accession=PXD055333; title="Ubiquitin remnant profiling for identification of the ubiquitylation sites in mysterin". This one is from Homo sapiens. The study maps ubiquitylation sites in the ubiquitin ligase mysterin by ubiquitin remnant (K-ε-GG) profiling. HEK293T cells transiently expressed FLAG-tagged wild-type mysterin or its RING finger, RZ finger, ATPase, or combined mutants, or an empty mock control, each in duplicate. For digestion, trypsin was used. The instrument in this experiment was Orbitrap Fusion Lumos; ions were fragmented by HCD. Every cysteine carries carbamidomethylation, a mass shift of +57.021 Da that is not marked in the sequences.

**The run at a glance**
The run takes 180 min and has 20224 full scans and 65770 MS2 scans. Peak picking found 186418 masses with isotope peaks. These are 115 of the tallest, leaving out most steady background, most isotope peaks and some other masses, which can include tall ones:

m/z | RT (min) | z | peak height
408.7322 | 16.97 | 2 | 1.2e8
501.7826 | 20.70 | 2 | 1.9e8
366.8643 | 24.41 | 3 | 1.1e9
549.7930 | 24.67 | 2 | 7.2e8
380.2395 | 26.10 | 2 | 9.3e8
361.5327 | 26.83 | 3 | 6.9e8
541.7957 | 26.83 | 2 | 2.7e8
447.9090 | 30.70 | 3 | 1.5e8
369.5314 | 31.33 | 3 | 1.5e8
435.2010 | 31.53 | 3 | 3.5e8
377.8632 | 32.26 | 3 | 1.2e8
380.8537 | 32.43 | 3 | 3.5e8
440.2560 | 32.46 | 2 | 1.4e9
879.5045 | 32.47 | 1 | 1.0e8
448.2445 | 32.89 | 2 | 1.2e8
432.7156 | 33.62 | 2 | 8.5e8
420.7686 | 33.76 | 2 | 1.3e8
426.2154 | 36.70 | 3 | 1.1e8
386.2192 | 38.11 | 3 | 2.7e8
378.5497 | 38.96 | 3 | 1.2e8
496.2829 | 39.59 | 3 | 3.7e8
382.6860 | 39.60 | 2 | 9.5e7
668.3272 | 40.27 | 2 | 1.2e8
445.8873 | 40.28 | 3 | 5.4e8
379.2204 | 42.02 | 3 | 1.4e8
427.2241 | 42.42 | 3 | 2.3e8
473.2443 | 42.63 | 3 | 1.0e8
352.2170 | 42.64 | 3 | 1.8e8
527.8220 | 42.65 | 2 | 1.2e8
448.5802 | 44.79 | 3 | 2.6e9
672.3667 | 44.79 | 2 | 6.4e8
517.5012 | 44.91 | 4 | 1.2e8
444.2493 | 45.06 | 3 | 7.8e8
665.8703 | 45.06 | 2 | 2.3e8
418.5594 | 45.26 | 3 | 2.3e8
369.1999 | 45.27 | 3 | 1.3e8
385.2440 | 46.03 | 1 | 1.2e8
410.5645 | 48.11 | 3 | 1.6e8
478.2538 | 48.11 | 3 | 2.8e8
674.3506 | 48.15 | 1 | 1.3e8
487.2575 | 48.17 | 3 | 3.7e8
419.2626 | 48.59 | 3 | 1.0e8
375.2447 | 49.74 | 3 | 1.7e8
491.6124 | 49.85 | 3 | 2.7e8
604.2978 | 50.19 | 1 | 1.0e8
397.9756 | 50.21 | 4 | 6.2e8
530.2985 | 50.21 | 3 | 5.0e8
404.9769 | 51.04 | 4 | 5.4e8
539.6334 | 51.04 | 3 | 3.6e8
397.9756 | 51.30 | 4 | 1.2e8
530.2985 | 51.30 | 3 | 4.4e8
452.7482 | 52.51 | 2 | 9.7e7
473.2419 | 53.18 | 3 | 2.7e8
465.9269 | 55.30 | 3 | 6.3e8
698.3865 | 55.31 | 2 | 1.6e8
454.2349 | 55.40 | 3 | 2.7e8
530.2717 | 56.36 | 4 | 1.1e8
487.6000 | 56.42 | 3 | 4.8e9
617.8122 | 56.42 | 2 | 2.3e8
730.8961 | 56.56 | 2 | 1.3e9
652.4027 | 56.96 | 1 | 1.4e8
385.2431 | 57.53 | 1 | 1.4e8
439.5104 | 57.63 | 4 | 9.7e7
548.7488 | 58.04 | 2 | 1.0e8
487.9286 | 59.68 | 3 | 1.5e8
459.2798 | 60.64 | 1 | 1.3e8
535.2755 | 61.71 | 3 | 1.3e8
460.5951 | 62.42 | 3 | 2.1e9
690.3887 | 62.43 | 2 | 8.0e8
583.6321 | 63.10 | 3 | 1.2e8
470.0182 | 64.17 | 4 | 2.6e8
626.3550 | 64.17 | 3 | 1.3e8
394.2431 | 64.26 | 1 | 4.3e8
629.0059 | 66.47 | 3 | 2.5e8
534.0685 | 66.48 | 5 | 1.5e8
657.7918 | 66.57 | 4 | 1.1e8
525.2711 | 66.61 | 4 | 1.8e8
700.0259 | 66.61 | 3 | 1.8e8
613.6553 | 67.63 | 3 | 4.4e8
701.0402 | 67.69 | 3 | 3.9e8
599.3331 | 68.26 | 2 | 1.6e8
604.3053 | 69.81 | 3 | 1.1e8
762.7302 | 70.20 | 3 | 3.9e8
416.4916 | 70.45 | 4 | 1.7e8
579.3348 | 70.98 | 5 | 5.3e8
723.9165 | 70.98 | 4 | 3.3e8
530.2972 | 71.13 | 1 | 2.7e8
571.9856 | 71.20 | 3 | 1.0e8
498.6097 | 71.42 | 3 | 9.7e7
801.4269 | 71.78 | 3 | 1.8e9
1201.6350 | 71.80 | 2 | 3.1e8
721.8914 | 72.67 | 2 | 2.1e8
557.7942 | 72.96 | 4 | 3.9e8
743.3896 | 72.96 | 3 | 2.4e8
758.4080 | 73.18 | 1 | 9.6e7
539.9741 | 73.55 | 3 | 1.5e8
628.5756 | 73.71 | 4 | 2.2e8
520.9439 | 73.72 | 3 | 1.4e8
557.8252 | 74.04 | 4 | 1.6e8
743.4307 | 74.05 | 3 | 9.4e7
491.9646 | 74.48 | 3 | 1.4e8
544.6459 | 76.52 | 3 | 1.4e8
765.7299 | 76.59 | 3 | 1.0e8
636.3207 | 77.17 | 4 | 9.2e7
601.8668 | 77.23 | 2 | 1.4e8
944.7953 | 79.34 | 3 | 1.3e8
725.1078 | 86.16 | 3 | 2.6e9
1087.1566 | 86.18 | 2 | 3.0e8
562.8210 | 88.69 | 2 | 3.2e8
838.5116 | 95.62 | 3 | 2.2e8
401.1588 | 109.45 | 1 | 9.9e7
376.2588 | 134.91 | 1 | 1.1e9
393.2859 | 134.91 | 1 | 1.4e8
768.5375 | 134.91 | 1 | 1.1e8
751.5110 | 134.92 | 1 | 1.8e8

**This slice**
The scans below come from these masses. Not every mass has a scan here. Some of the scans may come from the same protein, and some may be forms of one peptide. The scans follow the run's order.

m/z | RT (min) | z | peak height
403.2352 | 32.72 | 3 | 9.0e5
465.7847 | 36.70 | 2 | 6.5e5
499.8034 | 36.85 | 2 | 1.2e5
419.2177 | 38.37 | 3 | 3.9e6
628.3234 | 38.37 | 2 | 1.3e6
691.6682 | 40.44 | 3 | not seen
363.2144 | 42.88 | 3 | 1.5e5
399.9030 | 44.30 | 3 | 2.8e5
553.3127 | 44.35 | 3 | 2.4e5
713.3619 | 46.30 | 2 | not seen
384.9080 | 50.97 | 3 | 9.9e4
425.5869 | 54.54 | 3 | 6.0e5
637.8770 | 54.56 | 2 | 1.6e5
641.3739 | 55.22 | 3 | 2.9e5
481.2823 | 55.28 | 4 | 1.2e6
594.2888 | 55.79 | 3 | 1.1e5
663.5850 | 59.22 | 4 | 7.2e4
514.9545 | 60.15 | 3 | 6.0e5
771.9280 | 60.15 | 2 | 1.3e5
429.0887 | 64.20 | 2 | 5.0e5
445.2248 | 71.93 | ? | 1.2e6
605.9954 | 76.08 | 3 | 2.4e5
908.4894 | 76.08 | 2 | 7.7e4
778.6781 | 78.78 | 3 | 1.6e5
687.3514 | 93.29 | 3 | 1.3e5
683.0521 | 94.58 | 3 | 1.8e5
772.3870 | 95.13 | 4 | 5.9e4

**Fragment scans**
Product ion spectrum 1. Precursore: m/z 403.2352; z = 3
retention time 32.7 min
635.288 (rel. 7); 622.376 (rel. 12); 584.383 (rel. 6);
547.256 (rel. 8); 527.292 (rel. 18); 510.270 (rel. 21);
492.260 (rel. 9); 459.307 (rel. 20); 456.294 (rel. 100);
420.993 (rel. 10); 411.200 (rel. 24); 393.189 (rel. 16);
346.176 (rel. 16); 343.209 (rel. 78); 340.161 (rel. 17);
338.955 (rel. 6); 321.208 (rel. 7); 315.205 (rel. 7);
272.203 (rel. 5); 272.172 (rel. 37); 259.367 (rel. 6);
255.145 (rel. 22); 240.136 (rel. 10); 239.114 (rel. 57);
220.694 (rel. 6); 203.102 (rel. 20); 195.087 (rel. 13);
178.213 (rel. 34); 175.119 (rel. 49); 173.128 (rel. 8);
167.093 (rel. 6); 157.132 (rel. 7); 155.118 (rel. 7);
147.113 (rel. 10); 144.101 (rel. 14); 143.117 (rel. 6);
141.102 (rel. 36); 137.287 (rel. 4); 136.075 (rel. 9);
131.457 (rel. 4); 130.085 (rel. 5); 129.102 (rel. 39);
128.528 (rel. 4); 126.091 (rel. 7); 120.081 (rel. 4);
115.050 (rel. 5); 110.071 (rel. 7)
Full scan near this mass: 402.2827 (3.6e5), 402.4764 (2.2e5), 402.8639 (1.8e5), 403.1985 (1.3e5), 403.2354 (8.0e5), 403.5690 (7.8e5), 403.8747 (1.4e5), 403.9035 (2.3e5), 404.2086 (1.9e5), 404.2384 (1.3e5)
Ranking:
  THTAVK(+114.04)IAPR	99%
Protein: Methionine synthase (MTR, Q99707)
Peak identities: 175.12 is y1, 272.17 is y2, 343.21 is y3, 456.29 is y4, 239.11 is b2, 340.16 is b3, 411.20 is b4, 510.27 is b5, 255.15 is y2-NH3, 393.19 is b4-H2O, 492.26 is b5-H2O, 110.07 is imm. H

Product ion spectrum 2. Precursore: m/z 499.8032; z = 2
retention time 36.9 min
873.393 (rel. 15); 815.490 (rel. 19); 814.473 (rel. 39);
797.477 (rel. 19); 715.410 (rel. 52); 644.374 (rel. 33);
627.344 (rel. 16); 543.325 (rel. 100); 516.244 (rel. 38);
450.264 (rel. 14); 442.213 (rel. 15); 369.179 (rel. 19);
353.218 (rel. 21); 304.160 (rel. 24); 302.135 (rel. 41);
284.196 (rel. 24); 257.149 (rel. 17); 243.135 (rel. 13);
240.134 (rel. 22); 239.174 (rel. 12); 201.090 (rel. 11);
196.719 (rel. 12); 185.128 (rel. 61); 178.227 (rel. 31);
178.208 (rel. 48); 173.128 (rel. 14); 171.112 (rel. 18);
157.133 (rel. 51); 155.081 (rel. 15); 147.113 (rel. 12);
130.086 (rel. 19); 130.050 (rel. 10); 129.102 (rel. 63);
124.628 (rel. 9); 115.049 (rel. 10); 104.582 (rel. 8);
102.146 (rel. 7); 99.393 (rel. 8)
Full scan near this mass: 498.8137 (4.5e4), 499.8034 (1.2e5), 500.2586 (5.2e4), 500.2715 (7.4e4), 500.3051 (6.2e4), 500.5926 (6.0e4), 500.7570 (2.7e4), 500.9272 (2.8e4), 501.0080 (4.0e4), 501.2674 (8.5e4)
Ranking:
  ALVATPGK(+114.04)K	99%
Protein: Nucleolin (NCL, P19338)
Peak identities: 147.11 is y1, 543.33 is y4, 644.37 is y5, 715.41 is y6, 814.47 is y7, 185.13 is b2, 284.20 is b3, 129.10 is y1-H2O, 130.09 is y1-NH3, 627.34 is y5-NH3, 157.13 is a2, 155.08 is internal-PG, 171.11 is internal-VA

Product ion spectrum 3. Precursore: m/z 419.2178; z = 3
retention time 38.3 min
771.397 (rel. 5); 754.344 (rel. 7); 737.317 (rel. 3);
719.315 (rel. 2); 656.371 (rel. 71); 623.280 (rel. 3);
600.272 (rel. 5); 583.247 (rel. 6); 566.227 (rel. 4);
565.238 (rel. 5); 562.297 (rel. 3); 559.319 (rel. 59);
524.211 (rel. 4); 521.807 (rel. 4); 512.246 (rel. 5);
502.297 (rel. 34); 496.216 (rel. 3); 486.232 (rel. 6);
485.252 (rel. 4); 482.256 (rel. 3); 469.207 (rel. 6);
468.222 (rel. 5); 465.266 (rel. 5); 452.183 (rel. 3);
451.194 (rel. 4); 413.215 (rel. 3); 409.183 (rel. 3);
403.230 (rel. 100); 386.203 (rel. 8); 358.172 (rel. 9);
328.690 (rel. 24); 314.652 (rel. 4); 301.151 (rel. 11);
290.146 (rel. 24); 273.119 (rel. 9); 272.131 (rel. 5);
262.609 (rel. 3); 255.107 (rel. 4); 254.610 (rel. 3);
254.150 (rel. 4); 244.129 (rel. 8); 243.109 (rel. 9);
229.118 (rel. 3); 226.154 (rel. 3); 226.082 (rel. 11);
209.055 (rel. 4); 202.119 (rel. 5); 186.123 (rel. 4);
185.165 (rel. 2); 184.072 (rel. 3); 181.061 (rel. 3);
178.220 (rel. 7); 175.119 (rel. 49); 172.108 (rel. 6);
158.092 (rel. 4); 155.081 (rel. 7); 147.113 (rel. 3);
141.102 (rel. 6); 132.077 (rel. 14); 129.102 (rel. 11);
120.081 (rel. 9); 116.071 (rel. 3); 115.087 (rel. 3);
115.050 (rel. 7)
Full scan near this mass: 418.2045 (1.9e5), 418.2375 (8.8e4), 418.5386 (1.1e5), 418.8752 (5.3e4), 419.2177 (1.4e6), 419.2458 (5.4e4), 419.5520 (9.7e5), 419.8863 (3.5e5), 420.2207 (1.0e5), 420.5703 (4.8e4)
Ranking:
  NQK(+114.04)DPGVLDR	99%
Protein: Protein S100-A11 (S100A11, P31949)
Peak identities: 175.12 is y1, 290.15 is y2, 403.23 is y3, 202.12 is y3 2+, 502.30 is y4, 559.32 is y5, 656.37 is y6, 328.69 is y6 2+, 771.40 is y7, 386.20 is y7 2+, 243.11 is b2, 600.27 is b4, 754.34 is b6, 158.09 is y1-NH3, 273.12 is y2-NH3, 562.30 is y9-H2O 2+, 226.08 is b2-NH3, 468.22 is b3-NH3, 583.25 is b4-NH3, 737.32 is b6-NH3, 413.22 is parent-H2O 3+, 155.08 is internal-PG, 229.12 is internal-LD, 254.15 is internal-PGV, 358.17 is internal-K(+114.04)D, 486.23 is internal-QK(+114.04)D, 512.25 is internal-K(+114.04)DPG

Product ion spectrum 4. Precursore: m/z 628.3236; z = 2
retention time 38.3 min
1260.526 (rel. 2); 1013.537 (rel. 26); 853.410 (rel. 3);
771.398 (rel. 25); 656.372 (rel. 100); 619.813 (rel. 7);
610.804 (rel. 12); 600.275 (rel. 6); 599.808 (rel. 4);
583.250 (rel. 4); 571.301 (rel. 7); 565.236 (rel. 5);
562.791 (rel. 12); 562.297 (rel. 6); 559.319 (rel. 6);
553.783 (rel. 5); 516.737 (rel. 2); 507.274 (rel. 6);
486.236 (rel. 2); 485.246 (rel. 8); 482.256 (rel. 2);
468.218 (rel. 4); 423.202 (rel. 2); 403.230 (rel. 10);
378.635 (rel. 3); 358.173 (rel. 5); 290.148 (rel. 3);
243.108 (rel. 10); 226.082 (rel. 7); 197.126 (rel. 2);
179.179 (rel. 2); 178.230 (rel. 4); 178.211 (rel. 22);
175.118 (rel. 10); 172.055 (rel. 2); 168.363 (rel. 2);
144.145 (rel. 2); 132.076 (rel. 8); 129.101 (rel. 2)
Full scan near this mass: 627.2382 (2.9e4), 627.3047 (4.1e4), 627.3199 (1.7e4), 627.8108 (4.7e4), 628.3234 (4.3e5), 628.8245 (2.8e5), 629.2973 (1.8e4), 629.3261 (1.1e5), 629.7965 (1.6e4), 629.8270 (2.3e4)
Same neutral mass as scan 3, in a different charge state and at about the same time. Shared peaks include that scan's b2, b4, y1, y2, y3, y5, y6 and y7.
Ranking:
  NQK(+114.04)DPGVLDR	99%
Protein: Protein S100-A11 (S100A11, P31949)
Peak identities: 175.12 is y1, 290.15 is y2, 403.23 is y3, 559.32 is y5, 656.37 is y6, 771.40 is y7, 1013.54 is y8, 507.27 is y8 2+, 571.30 is y9 2+, 243.11 is b2, 485.25 is b3, 600.28 is b4, 853.41 is b7, 562.30 is y9-H2O 2+, 562.79 is y9-NH3 2+, 226.08 is b2-NH3, 468.22 is b3-NH3, 583.25 is b4-NH3, 619.81 is parent-NH3 2+, 358.17 is internal-K(+114.04)D

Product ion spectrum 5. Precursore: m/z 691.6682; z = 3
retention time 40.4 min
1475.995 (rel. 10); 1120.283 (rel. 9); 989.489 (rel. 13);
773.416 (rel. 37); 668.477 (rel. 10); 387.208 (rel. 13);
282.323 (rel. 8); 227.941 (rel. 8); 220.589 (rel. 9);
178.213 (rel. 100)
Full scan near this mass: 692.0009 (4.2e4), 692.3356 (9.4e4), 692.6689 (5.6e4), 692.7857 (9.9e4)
Ranking:
  ELHNTPYGTASEPSEK(+114.04)AK	50%
  ELHNTPYGTASEPSEKAK(+114.04)	10%
  something else	40%
The site of the modification is ambiguous.
Protein: BTB/POZ domain-containing protein KCTD5 (KCTD5, Q9NXV2), if the peptide is right
Peak identities, assuming the first: 773.42 is y6, 387.21 is y6 2+, 989.49 is y8

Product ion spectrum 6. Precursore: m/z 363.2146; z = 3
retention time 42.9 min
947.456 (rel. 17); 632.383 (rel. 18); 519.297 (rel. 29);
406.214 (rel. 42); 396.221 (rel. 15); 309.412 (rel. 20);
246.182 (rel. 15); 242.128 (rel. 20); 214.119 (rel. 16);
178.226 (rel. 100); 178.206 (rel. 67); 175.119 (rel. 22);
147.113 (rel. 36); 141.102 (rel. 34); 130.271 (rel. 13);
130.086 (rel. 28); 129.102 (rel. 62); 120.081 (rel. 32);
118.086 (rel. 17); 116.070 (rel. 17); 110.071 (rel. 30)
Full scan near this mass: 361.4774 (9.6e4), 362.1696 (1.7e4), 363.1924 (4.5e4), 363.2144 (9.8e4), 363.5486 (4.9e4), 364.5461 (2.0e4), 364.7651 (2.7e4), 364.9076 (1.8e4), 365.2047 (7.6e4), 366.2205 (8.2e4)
Ranking:
  VNK(+114.04)LICVK	99%
Protein: Exosome complex component RRP4 (EXOSC2, Q13868)
Peak identities: 147.11 is y1, 246.18 is y2, 406.21 is y3, 519.30 is y4, 632.38 is y5, 214.12 is b2, 129.10 is y1-H2O, 130.09 is y1-NH3

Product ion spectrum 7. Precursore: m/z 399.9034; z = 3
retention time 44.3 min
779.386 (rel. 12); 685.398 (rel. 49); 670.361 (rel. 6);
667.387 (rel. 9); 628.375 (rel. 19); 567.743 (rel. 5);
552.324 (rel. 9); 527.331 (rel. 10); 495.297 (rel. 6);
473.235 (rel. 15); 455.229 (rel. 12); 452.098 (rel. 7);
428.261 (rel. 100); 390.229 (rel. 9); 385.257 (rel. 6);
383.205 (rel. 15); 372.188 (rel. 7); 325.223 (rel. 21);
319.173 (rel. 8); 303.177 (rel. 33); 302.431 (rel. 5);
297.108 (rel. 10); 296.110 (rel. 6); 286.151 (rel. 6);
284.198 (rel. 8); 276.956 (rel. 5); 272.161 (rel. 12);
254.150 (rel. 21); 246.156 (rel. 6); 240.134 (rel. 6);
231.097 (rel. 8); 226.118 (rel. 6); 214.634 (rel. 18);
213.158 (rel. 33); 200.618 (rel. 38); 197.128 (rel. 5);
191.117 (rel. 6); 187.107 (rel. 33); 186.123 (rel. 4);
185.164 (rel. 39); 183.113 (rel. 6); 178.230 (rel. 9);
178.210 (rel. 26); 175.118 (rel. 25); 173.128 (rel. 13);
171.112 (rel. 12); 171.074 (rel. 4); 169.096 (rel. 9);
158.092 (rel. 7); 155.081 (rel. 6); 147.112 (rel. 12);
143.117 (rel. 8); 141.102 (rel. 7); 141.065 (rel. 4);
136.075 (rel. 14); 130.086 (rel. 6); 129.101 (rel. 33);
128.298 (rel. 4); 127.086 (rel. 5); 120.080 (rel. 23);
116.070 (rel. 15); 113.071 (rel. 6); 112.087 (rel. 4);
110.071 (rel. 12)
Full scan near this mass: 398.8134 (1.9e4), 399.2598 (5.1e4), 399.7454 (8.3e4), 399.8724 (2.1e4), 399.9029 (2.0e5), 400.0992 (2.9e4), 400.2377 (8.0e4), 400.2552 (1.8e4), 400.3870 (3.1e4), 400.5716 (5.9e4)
Ranking:
  VIK(+114.04)ETLPGAR	99%
Protein: Methionine synthase (MTR, Q99707)
Peak identities: 175.12 is y1, 246.16 is y2, 303.18 is y3, 200.62 is y4 2+, 213.16 is b2, 158.09 is y1-NH3, 286.15 is y3-NH3, 383.21 is y4-NH3, 185.16 is a2, 226.12 is internal-PGA, 473.24 is internal-K(+114.04)ET, 112.09 is imm. R-NH3

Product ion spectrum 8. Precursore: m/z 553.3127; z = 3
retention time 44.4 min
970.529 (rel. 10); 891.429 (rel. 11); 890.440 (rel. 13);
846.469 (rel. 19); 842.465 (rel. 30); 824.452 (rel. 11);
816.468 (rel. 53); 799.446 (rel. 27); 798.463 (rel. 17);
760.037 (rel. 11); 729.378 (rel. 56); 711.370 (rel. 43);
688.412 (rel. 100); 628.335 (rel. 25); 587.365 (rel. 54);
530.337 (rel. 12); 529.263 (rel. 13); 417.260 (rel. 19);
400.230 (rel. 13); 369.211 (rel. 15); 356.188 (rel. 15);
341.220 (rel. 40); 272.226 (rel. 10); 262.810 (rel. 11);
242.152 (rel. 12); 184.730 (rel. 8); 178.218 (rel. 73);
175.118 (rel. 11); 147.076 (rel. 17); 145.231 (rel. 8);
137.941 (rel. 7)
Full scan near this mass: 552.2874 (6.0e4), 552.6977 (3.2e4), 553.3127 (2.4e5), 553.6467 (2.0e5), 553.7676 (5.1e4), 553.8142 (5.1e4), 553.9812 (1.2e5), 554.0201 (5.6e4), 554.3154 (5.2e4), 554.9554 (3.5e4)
Ranking:
  KAAEEVTLQTGIK(+114.04)R	99%
Protein: Methionine synthase (MTR, Q99707)
Peak identities: 175.12 is y1, 417.26 is y2, 530.34 is y3, 587.37 is y4, 688.41 is y5, 816.47 is y6, 529.26 is b5, 628.34 is b6, 729.38 is b7, 842.47 is b8, 970.53 is b9, 400.23 is y2-NH3, 798.46 is y6-H2O, 799.45 is y6-NH3, 711.37 is b7-H2O, 356.19 is b7-H2O 2+, 824.45 is b8-H2O, 242.15 is internal-LQ

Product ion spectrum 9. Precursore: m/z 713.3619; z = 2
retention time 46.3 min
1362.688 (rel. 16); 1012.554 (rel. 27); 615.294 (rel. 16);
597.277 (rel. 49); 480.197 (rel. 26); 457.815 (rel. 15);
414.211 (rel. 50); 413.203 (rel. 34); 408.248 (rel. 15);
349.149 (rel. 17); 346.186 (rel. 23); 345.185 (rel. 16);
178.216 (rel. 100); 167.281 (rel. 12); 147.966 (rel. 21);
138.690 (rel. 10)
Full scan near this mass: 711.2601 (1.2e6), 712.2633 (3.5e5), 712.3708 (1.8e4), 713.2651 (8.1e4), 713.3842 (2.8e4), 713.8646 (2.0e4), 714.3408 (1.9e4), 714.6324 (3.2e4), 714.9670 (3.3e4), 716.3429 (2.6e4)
Ranking: not identified

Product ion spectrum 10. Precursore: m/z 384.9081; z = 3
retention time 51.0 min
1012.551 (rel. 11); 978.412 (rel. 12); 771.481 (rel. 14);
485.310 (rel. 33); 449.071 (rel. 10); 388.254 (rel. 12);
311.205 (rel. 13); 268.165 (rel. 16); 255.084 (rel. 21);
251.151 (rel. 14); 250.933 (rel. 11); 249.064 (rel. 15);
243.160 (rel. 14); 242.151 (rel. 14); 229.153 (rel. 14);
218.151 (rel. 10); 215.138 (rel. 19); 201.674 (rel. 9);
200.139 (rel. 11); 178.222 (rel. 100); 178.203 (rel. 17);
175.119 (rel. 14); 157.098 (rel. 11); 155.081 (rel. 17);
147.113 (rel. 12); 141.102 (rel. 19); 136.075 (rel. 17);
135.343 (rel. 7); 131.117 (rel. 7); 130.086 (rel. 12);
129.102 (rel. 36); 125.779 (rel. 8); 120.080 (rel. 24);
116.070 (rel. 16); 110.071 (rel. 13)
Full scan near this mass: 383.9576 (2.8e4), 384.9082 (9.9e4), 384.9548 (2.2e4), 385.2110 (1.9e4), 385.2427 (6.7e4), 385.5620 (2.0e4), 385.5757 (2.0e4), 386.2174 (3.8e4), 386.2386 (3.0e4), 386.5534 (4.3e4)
Ranking:
  IQAK(+114.04)LPGIAK	99%
Protein: Reticulon-3 (RTN3, O95197)
Peak identities: 147.11 is y1, 218.15 is y2, 388.25 is y4, 485.31 is y5, 243.16 is y5 2+, 242.15 is b2, 129.10 is y1-H2O, 130.09 is y1-NH3, 200.14 is y2-H2O

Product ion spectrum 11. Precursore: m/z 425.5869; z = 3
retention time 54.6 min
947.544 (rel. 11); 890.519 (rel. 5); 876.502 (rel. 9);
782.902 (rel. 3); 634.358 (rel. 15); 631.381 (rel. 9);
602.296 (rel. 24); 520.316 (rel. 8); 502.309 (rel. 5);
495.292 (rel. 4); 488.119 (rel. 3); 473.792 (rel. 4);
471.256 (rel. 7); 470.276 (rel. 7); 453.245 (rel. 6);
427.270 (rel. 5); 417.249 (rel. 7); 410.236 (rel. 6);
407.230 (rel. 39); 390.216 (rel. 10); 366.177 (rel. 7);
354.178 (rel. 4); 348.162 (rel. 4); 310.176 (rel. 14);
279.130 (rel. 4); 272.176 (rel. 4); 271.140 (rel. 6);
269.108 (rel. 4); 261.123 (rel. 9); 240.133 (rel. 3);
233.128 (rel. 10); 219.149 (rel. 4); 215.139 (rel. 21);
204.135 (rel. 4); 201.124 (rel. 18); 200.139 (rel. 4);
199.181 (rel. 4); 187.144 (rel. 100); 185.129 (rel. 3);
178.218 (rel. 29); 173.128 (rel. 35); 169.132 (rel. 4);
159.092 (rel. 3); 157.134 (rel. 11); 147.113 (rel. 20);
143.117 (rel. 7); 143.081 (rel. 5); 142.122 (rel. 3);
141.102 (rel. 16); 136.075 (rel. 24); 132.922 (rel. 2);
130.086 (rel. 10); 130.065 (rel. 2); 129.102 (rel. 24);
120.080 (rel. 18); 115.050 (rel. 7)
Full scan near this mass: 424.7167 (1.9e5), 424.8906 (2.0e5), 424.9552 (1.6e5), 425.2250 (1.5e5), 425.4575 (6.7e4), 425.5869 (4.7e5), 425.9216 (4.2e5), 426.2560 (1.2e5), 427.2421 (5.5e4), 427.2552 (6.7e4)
Ranking:
  TLLAK(+114.04)NLPYK	99%
Protein: Nucleolin (NCL, P19338)
Peak identities: 147.11 is y1, 310.18 is y2, 407.23 is y3, 520.32 is y4, 634.36 is y5, 876.50 is y6, 947.54 is y7, 215.14 is b2, 129.10 is y1-H2O, 130.09 is y1-NH3, 187.14 is a2, 157.13 is internal-LA-CO, 185.13 is internal-LA, 233.13 is internal-PY-CO, 261.12 is internal-PY, 427.27 is internal-LAK(+114.04), 470.28 is internal-K(+114.04)NL, 136.08 is imm. Y

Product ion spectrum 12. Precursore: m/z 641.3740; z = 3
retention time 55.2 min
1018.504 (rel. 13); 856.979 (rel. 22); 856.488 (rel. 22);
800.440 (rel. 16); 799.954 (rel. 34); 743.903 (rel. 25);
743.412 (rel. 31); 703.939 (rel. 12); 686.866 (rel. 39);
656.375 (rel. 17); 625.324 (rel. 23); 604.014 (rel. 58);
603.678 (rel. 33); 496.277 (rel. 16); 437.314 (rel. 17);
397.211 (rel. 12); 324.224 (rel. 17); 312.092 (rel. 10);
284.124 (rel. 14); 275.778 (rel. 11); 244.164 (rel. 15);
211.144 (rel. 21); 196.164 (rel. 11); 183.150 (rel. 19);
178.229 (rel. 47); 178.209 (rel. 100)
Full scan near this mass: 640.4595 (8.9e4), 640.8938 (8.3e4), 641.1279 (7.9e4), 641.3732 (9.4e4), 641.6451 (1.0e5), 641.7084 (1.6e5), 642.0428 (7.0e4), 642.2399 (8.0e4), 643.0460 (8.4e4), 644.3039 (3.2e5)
Ranking:
  IPLLIGGATTSK(+114.04)THTAVK	90%
Protein: Methionine synthase (MTR, Q99707)
Peak identities: 656.38 is y6, 686.87 is y13 2+, 743.41 is y14 2+, 799.95 is y15 2+, 856.49 is y16 2+, 603.68 is y17 3+, 211.14 is b2, 324.22 is b3, 437.31 is b4, 183.15 is a2, 604.01 is y17 3+ isotope

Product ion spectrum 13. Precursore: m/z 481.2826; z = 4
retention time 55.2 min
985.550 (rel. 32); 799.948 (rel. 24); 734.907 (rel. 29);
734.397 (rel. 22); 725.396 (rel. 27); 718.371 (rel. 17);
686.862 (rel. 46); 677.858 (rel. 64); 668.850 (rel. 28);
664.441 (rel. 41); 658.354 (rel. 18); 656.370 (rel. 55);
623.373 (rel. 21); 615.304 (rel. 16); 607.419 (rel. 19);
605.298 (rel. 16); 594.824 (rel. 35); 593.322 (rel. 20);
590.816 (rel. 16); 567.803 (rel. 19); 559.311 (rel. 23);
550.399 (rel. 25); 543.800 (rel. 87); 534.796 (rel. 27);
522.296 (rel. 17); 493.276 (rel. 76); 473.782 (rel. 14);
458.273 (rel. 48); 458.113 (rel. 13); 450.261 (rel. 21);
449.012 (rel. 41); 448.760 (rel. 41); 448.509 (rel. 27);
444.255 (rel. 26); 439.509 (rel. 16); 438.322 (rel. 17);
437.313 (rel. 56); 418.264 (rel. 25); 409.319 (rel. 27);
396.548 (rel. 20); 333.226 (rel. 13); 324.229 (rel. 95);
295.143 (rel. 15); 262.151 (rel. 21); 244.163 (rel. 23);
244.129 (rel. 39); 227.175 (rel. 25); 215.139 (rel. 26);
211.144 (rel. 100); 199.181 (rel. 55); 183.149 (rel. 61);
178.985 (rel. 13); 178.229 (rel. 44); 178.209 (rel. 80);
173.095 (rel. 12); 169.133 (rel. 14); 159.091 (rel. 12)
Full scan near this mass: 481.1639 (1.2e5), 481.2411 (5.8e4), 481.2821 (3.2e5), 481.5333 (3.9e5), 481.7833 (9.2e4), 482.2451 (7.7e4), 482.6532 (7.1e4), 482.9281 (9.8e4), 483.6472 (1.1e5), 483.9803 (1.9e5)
The same neutral mass as scan 12, in a different charge state and at about the same time. Shared peaks include that scan's b2, b3, b4, y6, y13 2+ and y15 2+.
Ranking:
  IPLLIGGATTSK(+114.04)THTAVK	98%
Protein: Methionine synthase (MTR, Q99707)
Peak identities: 418.26 is y4, 656.37 is y6, 985.55 is y8, 493.28 is y8 2+, 543.80 is y9 2+, 396.55 is y10 3+, 658.35 is y12 2+, 686.86 is y13 2+, 799.95 is y15 2+, 211.14 is b2, 324.23 is b3, 437.31 is b4, 550.40 is b5, 607.42 is b6, 664.44 is b7, 534.80 is y9-H2O 2+, 677.86 is y13-H2O 2+, 734.40 is y14-H2O 2+, 183.15 is a2, 409.32 is a4, 199.18 is internal-LL-CO, 227.18 is internal-LL

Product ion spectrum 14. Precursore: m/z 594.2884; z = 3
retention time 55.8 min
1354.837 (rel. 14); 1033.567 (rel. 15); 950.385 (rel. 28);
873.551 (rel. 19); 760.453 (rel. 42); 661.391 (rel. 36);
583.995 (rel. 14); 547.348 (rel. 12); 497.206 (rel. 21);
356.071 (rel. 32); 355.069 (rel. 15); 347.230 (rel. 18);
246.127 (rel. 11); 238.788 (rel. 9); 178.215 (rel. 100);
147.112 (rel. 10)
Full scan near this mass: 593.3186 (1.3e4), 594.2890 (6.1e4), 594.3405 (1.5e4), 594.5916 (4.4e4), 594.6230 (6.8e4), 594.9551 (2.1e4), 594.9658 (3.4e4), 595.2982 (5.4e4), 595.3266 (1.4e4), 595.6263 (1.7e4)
Ranking:
  CCQGK(+114.04)CIVNSISLK	99%
Protein: Methionine synthase (MTR, Q99707)
Peak identities: 147.11 is y1, 347.23 is y3, 547.35 is y5, 661.39 is y6, 760.45 is y7, 873.55 is y8, 1033.57 is y9

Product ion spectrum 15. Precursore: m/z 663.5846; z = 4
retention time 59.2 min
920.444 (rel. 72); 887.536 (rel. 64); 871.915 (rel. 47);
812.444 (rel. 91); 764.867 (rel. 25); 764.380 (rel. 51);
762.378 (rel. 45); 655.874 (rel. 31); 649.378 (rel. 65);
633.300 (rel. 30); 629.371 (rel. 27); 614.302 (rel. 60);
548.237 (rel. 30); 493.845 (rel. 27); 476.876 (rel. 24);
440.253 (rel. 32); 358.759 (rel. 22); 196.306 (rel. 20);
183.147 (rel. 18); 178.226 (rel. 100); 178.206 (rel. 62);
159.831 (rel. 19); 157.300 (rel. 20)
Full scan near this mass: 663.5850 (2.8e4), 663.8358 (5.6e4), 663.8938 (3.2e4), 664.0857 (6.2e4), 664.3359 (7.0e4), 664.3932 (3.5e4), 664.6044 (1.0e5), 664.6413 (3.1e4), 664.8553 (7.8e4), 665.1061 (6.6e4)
Ranking:
  GIRPAPGYPSQPDHTEK(+114.04)LTMWR	60%
  something else	40%
Protein: Methionine synthase (MTR, Q99707), if the peptide is right
Peak identities: 764.38 is y11 2+, 871.92 is y13 2+, 920.44 is y14 2+, 649.38 is b7, 812.44 is b8

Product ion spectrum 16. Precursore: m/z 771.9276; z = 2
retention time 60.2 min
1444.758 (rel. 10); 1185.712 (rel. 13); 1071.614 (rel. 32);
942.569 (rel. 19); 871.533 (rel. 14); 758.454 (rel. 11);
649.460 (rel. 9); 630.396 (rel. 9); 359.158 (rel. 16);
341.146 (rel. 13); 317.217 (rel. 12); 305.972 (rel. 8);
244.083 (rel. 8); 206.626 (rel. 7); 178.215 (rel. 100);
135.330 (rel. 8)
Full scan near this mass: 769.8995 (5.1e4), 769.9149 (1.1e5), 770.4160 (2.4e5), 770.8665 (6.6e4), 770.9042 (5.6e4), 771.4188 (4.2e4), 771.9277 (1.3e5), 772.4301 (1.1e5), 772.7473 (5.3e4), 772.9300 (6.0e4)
Ranking:
  AADTIEALQK(+114.04)AGIK	99%
Protein: Phospholipid-transporting ATPase IH (ATP11A, P98196)
Peak identities: 317.22 is y3, 630.40 is y5, 758.45 is y6, 871.53 is y7, 942.57 is y8, 1071.61 is y9, 359.16 is b4, 341.15 is b4-H2O

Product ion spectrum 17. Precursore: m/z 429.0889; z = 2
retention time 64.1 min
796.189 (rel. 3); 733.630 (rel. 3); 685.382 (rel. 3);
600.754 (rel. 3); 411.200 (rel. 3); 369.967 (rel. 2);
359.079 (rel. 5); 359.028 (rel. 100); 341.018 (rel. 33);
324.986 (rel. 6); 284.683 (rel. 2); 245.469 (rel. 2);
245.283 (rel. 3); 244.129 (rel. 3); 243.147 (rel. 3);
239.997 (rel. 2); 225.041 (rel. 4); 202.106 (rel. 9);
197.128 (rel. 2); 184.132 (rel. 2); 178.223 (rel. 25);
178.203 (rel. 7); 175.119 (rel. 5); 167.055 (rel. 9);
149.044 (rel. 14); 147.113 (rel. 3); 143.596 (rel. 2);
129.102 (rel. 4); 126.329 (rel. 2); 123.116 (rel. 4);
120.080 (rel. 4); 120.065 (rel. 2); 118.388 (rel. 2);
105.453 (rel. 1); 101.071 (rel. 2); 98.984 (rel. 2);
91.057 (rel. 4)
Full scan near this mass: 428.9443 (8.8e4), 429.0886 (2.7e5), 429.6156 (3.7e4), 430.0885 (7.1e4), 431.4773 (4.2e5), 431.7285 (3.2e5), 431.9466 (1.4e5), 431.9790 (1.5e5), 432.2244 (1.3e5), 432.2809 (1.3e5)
Ranking: no confident match

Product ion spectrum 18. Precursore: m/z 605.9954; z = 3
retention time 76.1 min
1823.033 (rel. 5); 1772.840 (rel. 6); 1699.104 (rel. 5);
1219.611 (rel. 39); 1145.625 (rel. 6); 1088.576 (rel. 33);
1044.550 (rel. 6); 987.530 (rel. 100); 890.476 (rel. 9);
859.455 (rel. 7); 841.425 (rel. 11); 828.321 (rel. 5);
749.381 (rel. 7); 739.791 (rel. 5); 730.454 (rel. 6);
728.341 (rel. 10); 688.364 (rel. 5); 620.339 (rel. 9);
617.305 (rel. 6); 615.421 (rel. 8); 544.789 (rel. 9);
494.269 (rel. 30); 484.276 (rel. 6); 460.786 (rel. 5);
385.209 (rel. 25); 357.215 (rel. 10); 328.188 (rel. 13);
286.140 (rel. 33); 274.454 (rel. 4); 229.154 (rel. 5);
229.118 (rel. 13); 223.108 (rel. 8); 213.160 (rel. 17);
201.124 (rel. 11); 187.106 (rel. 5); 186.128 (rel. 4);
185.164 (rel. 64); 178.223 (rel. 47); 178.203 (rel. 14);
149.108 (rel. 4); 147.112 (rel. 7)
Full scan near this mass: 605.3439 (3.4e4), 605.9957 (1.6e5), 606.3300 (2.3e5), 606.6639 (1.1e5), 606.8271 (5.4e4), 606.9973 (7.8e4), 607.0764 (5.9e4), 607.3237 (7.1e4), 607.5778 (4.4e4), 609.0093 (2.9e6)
Ranking:
  VIDLGVMTPCDK(+114.04)ILK	95%
  VIDLGVMTPCDKILK(+114.04)	5%
The site of the modification is ambiguous.
Protein: Methionine synthase (MTR, Q99707)
Peak identities, assuming the first: 147.11 is y1, 615.42 is y4, 730.45 is y5, 890.48 is y6, 987.53 is y7, 494.27 is y7 2+, 1088.58 is y8, 544.79 is y8 2+, 1219.61 is y9, 688.36 is y11 2+, 213.16 is b2, 328.19 is b3, 357.22 is y5-NH3 2+, 185.16 is a2, 201.12 is internal-ID-CO, 229.12 is internal-ID, 286.14 is internal-DLG, 385.21 is internal-DLGV, 728.34 is internal-PCDK(+114.04)I, 841.43 is internal-PCDK(+114.04)IL

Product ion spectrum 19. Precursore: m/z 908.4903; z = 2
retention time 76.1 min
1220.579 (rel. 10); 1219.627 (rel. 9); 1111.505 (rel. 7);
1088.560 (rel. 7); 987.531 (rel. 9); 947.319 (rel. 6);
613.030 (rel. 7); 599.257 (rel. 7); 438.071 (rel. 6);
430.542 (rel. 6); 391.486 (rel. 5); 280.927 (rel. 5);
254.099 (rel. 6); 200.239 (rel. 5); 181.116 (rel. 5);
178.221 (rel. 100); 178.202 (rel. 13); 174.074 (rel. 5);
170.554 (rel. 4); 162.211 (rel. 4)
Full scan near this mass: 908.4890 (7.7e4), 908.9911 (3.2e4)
The same neutral mass as scan 18, at another charge and at about the same time. The peaks in common include scan 18's y7, y8 and y9.
Ranking:
  VIDLGVMTPCDK(+114.04)ILK	50%
  VIDLGVMTPCDKILK(+114.04)	5%
  something else	45%
The site of the modification is ambiguous.
Protein: Methionine synthase (MTR, Q99707), if the peptide is right
Peak identities, assuming the first: 987.53 is y7, 1088.56 is y8, 1219.63 is y9

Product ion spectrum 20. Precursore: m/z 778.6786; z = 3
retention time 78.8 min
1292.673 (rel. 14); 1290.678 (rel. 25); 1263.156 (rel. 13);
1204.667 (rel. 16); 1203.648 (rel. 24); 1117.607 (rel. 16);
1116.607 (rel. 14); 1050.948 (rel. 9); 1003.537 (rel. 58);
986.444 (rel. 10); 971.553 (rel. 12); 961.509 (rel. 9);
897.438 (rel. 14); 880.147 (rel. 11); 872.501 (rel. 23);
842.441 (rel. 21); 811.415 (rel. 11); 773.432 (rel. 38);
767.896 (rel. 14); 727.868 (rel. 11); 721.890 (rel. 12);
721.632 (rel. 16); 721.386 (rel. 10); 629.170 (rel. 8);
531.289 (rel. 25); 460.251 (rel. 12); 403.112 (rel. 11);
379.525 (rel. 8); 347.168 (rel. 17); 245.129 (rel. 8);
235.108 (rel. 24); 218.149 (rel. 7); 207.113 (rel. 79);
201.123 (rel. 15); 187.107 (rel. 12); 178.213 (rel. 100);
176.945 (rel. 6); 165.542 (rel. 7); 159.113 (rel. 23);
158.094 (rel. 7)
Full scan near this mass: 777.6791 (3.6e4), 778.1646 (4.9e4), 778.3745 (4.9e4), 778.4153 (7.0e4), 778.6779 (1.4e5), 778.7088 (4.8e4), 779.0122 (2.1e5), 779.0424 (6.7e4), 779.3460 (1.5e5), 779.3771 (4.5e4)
Ranking:
  AYEDDGDDYSSIMVK(+114.04)ALGDR	99%
Protein: Methionine synthase (MTR, Q99707)
Peak identities: 347.17 is y3, 460.25 is y4, 531.29 is y5, 773.43 is y6, 872.50 is y7, 1003.54 is y8, 1116.61 is y9, 1203.65 is y10, 1290.68 is y11, 235.11 is b2, 158.09 is y1-NH3, 207.11 is a2, 201.12 is internal-SI, 403.11 is internal-DDGD, 1117.61 is y9 isotope

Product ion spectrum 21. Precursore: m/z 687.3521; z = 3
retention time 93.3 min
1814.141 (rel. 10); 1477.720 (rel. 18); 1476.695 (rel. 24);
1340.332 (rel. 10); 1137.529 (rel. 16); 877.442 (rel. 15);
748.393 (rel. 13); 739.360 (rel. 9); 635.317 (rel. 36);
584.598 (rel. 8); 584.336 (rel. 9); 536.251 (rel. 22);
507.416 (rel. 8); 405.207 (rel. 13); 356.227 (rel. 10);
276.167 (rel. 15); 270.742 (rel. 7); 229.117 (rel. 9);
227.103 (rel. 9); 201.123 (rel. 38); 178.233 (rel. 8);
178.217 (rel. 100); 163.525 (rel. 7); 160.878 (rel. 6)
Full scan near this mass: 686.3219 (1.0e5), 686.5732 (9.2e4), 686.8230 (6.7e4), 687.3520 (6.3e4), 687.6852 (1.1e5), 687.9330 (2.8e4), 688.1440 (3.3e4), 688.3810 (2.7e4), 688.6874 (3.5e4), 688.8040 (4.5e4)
Ranking:
  DILK(+114.04)PEIMEEIVMETR	99%
Protein: Exosome complex component RRP4 (EXOSC2, Q13868)
Peak identities: 276.17 is y2, 405.21 is y3, 536.25 is y4, 635.32 is y5, 748.39 is y6, 877.44 is y7, 1137.53 is y9, 1476.70 is y12, 229.12 is b2, 584.34 is b4, 201.12 is a2, 227.10 is internal-PE, 356.23 is internal-LK(+114.04)

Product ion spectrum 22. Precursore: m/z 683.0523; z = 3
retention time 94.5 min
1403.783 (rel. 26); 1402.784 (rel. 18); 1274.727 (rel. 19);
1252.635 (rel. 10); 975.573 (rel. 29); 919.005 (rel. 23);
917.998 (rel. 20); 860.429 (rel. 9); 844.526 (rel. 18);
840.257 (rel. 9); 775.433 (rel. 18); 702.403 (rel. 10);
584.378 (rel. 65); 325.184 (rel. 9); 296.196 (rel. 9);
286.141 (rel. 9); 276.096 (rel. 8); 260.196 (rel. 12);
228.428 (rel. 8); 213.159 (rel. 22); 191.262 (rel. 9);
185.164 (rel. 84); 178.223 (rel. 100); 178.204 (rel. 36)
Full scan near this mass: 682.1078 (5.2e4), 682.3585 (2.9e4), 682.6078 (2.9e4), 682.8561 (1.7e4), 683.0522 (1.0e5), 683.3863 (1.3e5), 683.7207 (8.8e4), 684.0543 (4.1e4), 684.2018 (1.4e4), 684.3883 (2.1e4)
Ranking:
  IVGDLFGAGK(+114.04)MFLPQVIK	90%
Protein: Methionine synthase (MTR, Q99707)
Peak identities: 260.20 is y2, 584.38 is y5, 844.53 is y7, 975.57 is y8, 1274.73 is y10, 1402.78 is y12, 775.43 is y13 2+, 918.00 is y16 2+, 213.16 is b2, 185.16 is a2, 286.14 is internal-GDL, 325.18 is internal-PQV, 1403.78 is y12 isotope

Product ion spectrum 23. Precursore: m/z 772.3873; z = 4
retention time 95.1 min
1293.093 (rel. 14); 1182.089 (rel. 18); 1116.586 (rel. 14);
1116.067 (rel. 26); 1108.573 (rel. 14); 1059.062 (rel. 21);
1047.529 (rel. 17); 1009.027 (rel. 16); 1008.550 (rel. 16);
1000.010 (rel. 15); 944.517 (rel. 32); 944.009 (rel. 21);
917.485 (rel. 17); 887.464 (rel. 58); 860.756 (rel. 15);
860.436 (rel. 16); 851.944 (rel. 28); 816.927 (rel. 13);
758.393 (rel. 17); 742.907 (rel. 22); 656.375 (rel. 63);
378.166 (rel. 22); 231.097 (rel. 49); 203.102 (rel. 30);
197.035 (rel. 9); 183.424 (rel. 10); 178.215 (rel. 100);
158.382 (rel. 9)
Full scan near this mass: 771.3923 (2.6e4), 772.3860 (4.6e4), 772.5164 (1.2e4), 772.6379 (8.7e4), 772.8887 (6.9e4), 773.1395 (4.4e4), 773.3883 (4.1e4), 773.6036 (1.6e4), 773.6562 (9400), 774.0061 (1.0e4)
Ranking:
  TEFLSFMNTELAAFTK(+114.04)NQKDPGVLDR	60%
  TEFLSFMNTELAAFTKNQK(+114.04)DPGVLDR	30%
The site of the modification is ambiguous.
Protein: Protein S100-A11 (S100A11, P31949)
Peak identities, assuming the first: 656.38 is y6, 742.91 is y12 2+, 851.94 is y14 2+, 887.46 is y15 2+, 944.01 is y16 2+, 1059.06 is y18 2+, 1116.07 is y19 2+, 231.10 is b2, 378.17 is b3, 1000.01 is y17-NH3 2+, 203.10 is a2, 944.52 is y16 2+ isotope

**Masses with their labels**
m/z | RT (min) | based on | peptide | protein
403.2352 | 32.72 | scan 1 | THTAVK(+114.04)IAPR | MTR
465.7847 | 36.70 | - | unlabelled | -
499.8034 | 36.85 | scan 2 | ALVATPGK(+114.04)K | NCL
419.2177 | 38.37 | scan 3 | NQK(+114.04)DPGVLDR | S100A11
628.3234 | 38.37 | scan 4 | NQK(+114.04)DPGVLDR | S100A11
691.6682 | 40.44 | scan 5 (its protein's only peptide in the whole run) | ELHNTPYGTASEPSEK(+114.04)AK (uncertain) | KCTD5, if the peptide is right (rests on one peptide)
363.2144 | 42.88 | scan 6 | VNK(+114.04)LICVK | EXOSC2
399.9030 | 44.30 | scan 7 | VIK(+114.04)ETLPGAR | MTR
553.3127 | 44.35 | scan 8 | KAAEEVTLQTGIK(+114.04)R | MTR
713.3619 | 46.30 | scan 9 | unlabelled | -
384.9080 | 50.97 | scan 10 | IQAK(+114.04)LPGIAK | RTN3
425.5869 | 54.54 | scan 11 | TLLAK(+114.04)NLPYK | NCL
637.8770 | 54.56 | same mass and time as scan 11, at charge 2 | TLLAK(+114.04)NLPYK | NCL
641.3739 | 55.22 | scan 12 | IPLLIGGATTSK(+114.04)THTAVK | MTR
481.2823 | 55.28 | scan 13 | IPLLIGGATTSK(+114.04)THTAVK | MTR
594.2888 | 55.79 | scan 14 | CCQGK(+114.04)CIVNSISLK | MTR
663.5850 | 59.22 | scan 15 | GIRPAPGYPSQPDHTEK(+114.04)LTMWR (uncertain) | MTR, if the peptide is right
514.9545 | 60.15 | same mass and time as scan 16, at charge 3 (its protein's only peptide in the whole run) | AADTIEALQK(+114.04)AGIK | ATP11A (rests on one peptide)
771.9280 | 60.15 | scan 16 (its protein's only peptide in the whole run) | AADTIEALQK(+114.04)AGIK | ATP11A (rests on one peptide)
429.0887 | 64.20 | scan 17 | unlabelled | -
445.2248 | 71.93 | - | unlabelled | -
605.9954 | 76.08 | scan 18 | VIDLGVMTPCDK(+114.04)ILK (site uncertain) | MTR
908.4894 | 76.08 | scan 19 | VIDLGVMTPCDK(+114.04)ILK (uncertain) | MTR, if the peptide is right
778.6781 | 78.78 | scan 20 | AYEDDGDDYSSIMVK(+114.04)ALGDR | MTR
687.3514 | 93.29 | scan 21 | DILK(+114.04)PEIMEEIVMETR | EXOSC2
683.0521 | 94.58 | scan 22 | IVGDLFGAGK(+114.04)MFLPQVIK | MTR
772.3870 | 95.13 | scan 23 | TEFLSFMNTELAAFTK(+114.04)NQKDPGVLDR (site uncertain) | S100A11

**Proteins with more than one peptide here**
- Scans 1, 7, 8, 12, 13, 14, 18, 20 and 22: 8 peptides of Methionine synthase (MTR, Q99707). These scans cover residues 127-140, 462-475, 563-572, 718-735, 803-817, 854-875 and 1113-1132 of its 1265 residues. Scans 15 and 19 may belong here too.
- Scans 2 and 11: 2 peptides of Nucleolin (NCL, P19338). These scans cover residues 117-125 and 394-403 of its 710 residues.
- Scans 3, 4 and 23: 2 peptides of Protein S100-A11 (S100A11, P31949). These scans cover residues 37-62 of its 105 residues.
- Scans 6 and 21: 2 peptides of Exosome complex component RRP4 (EXOSC2, Q13868). These scans cover residues 63-70 and 270-285 of its 293 residues.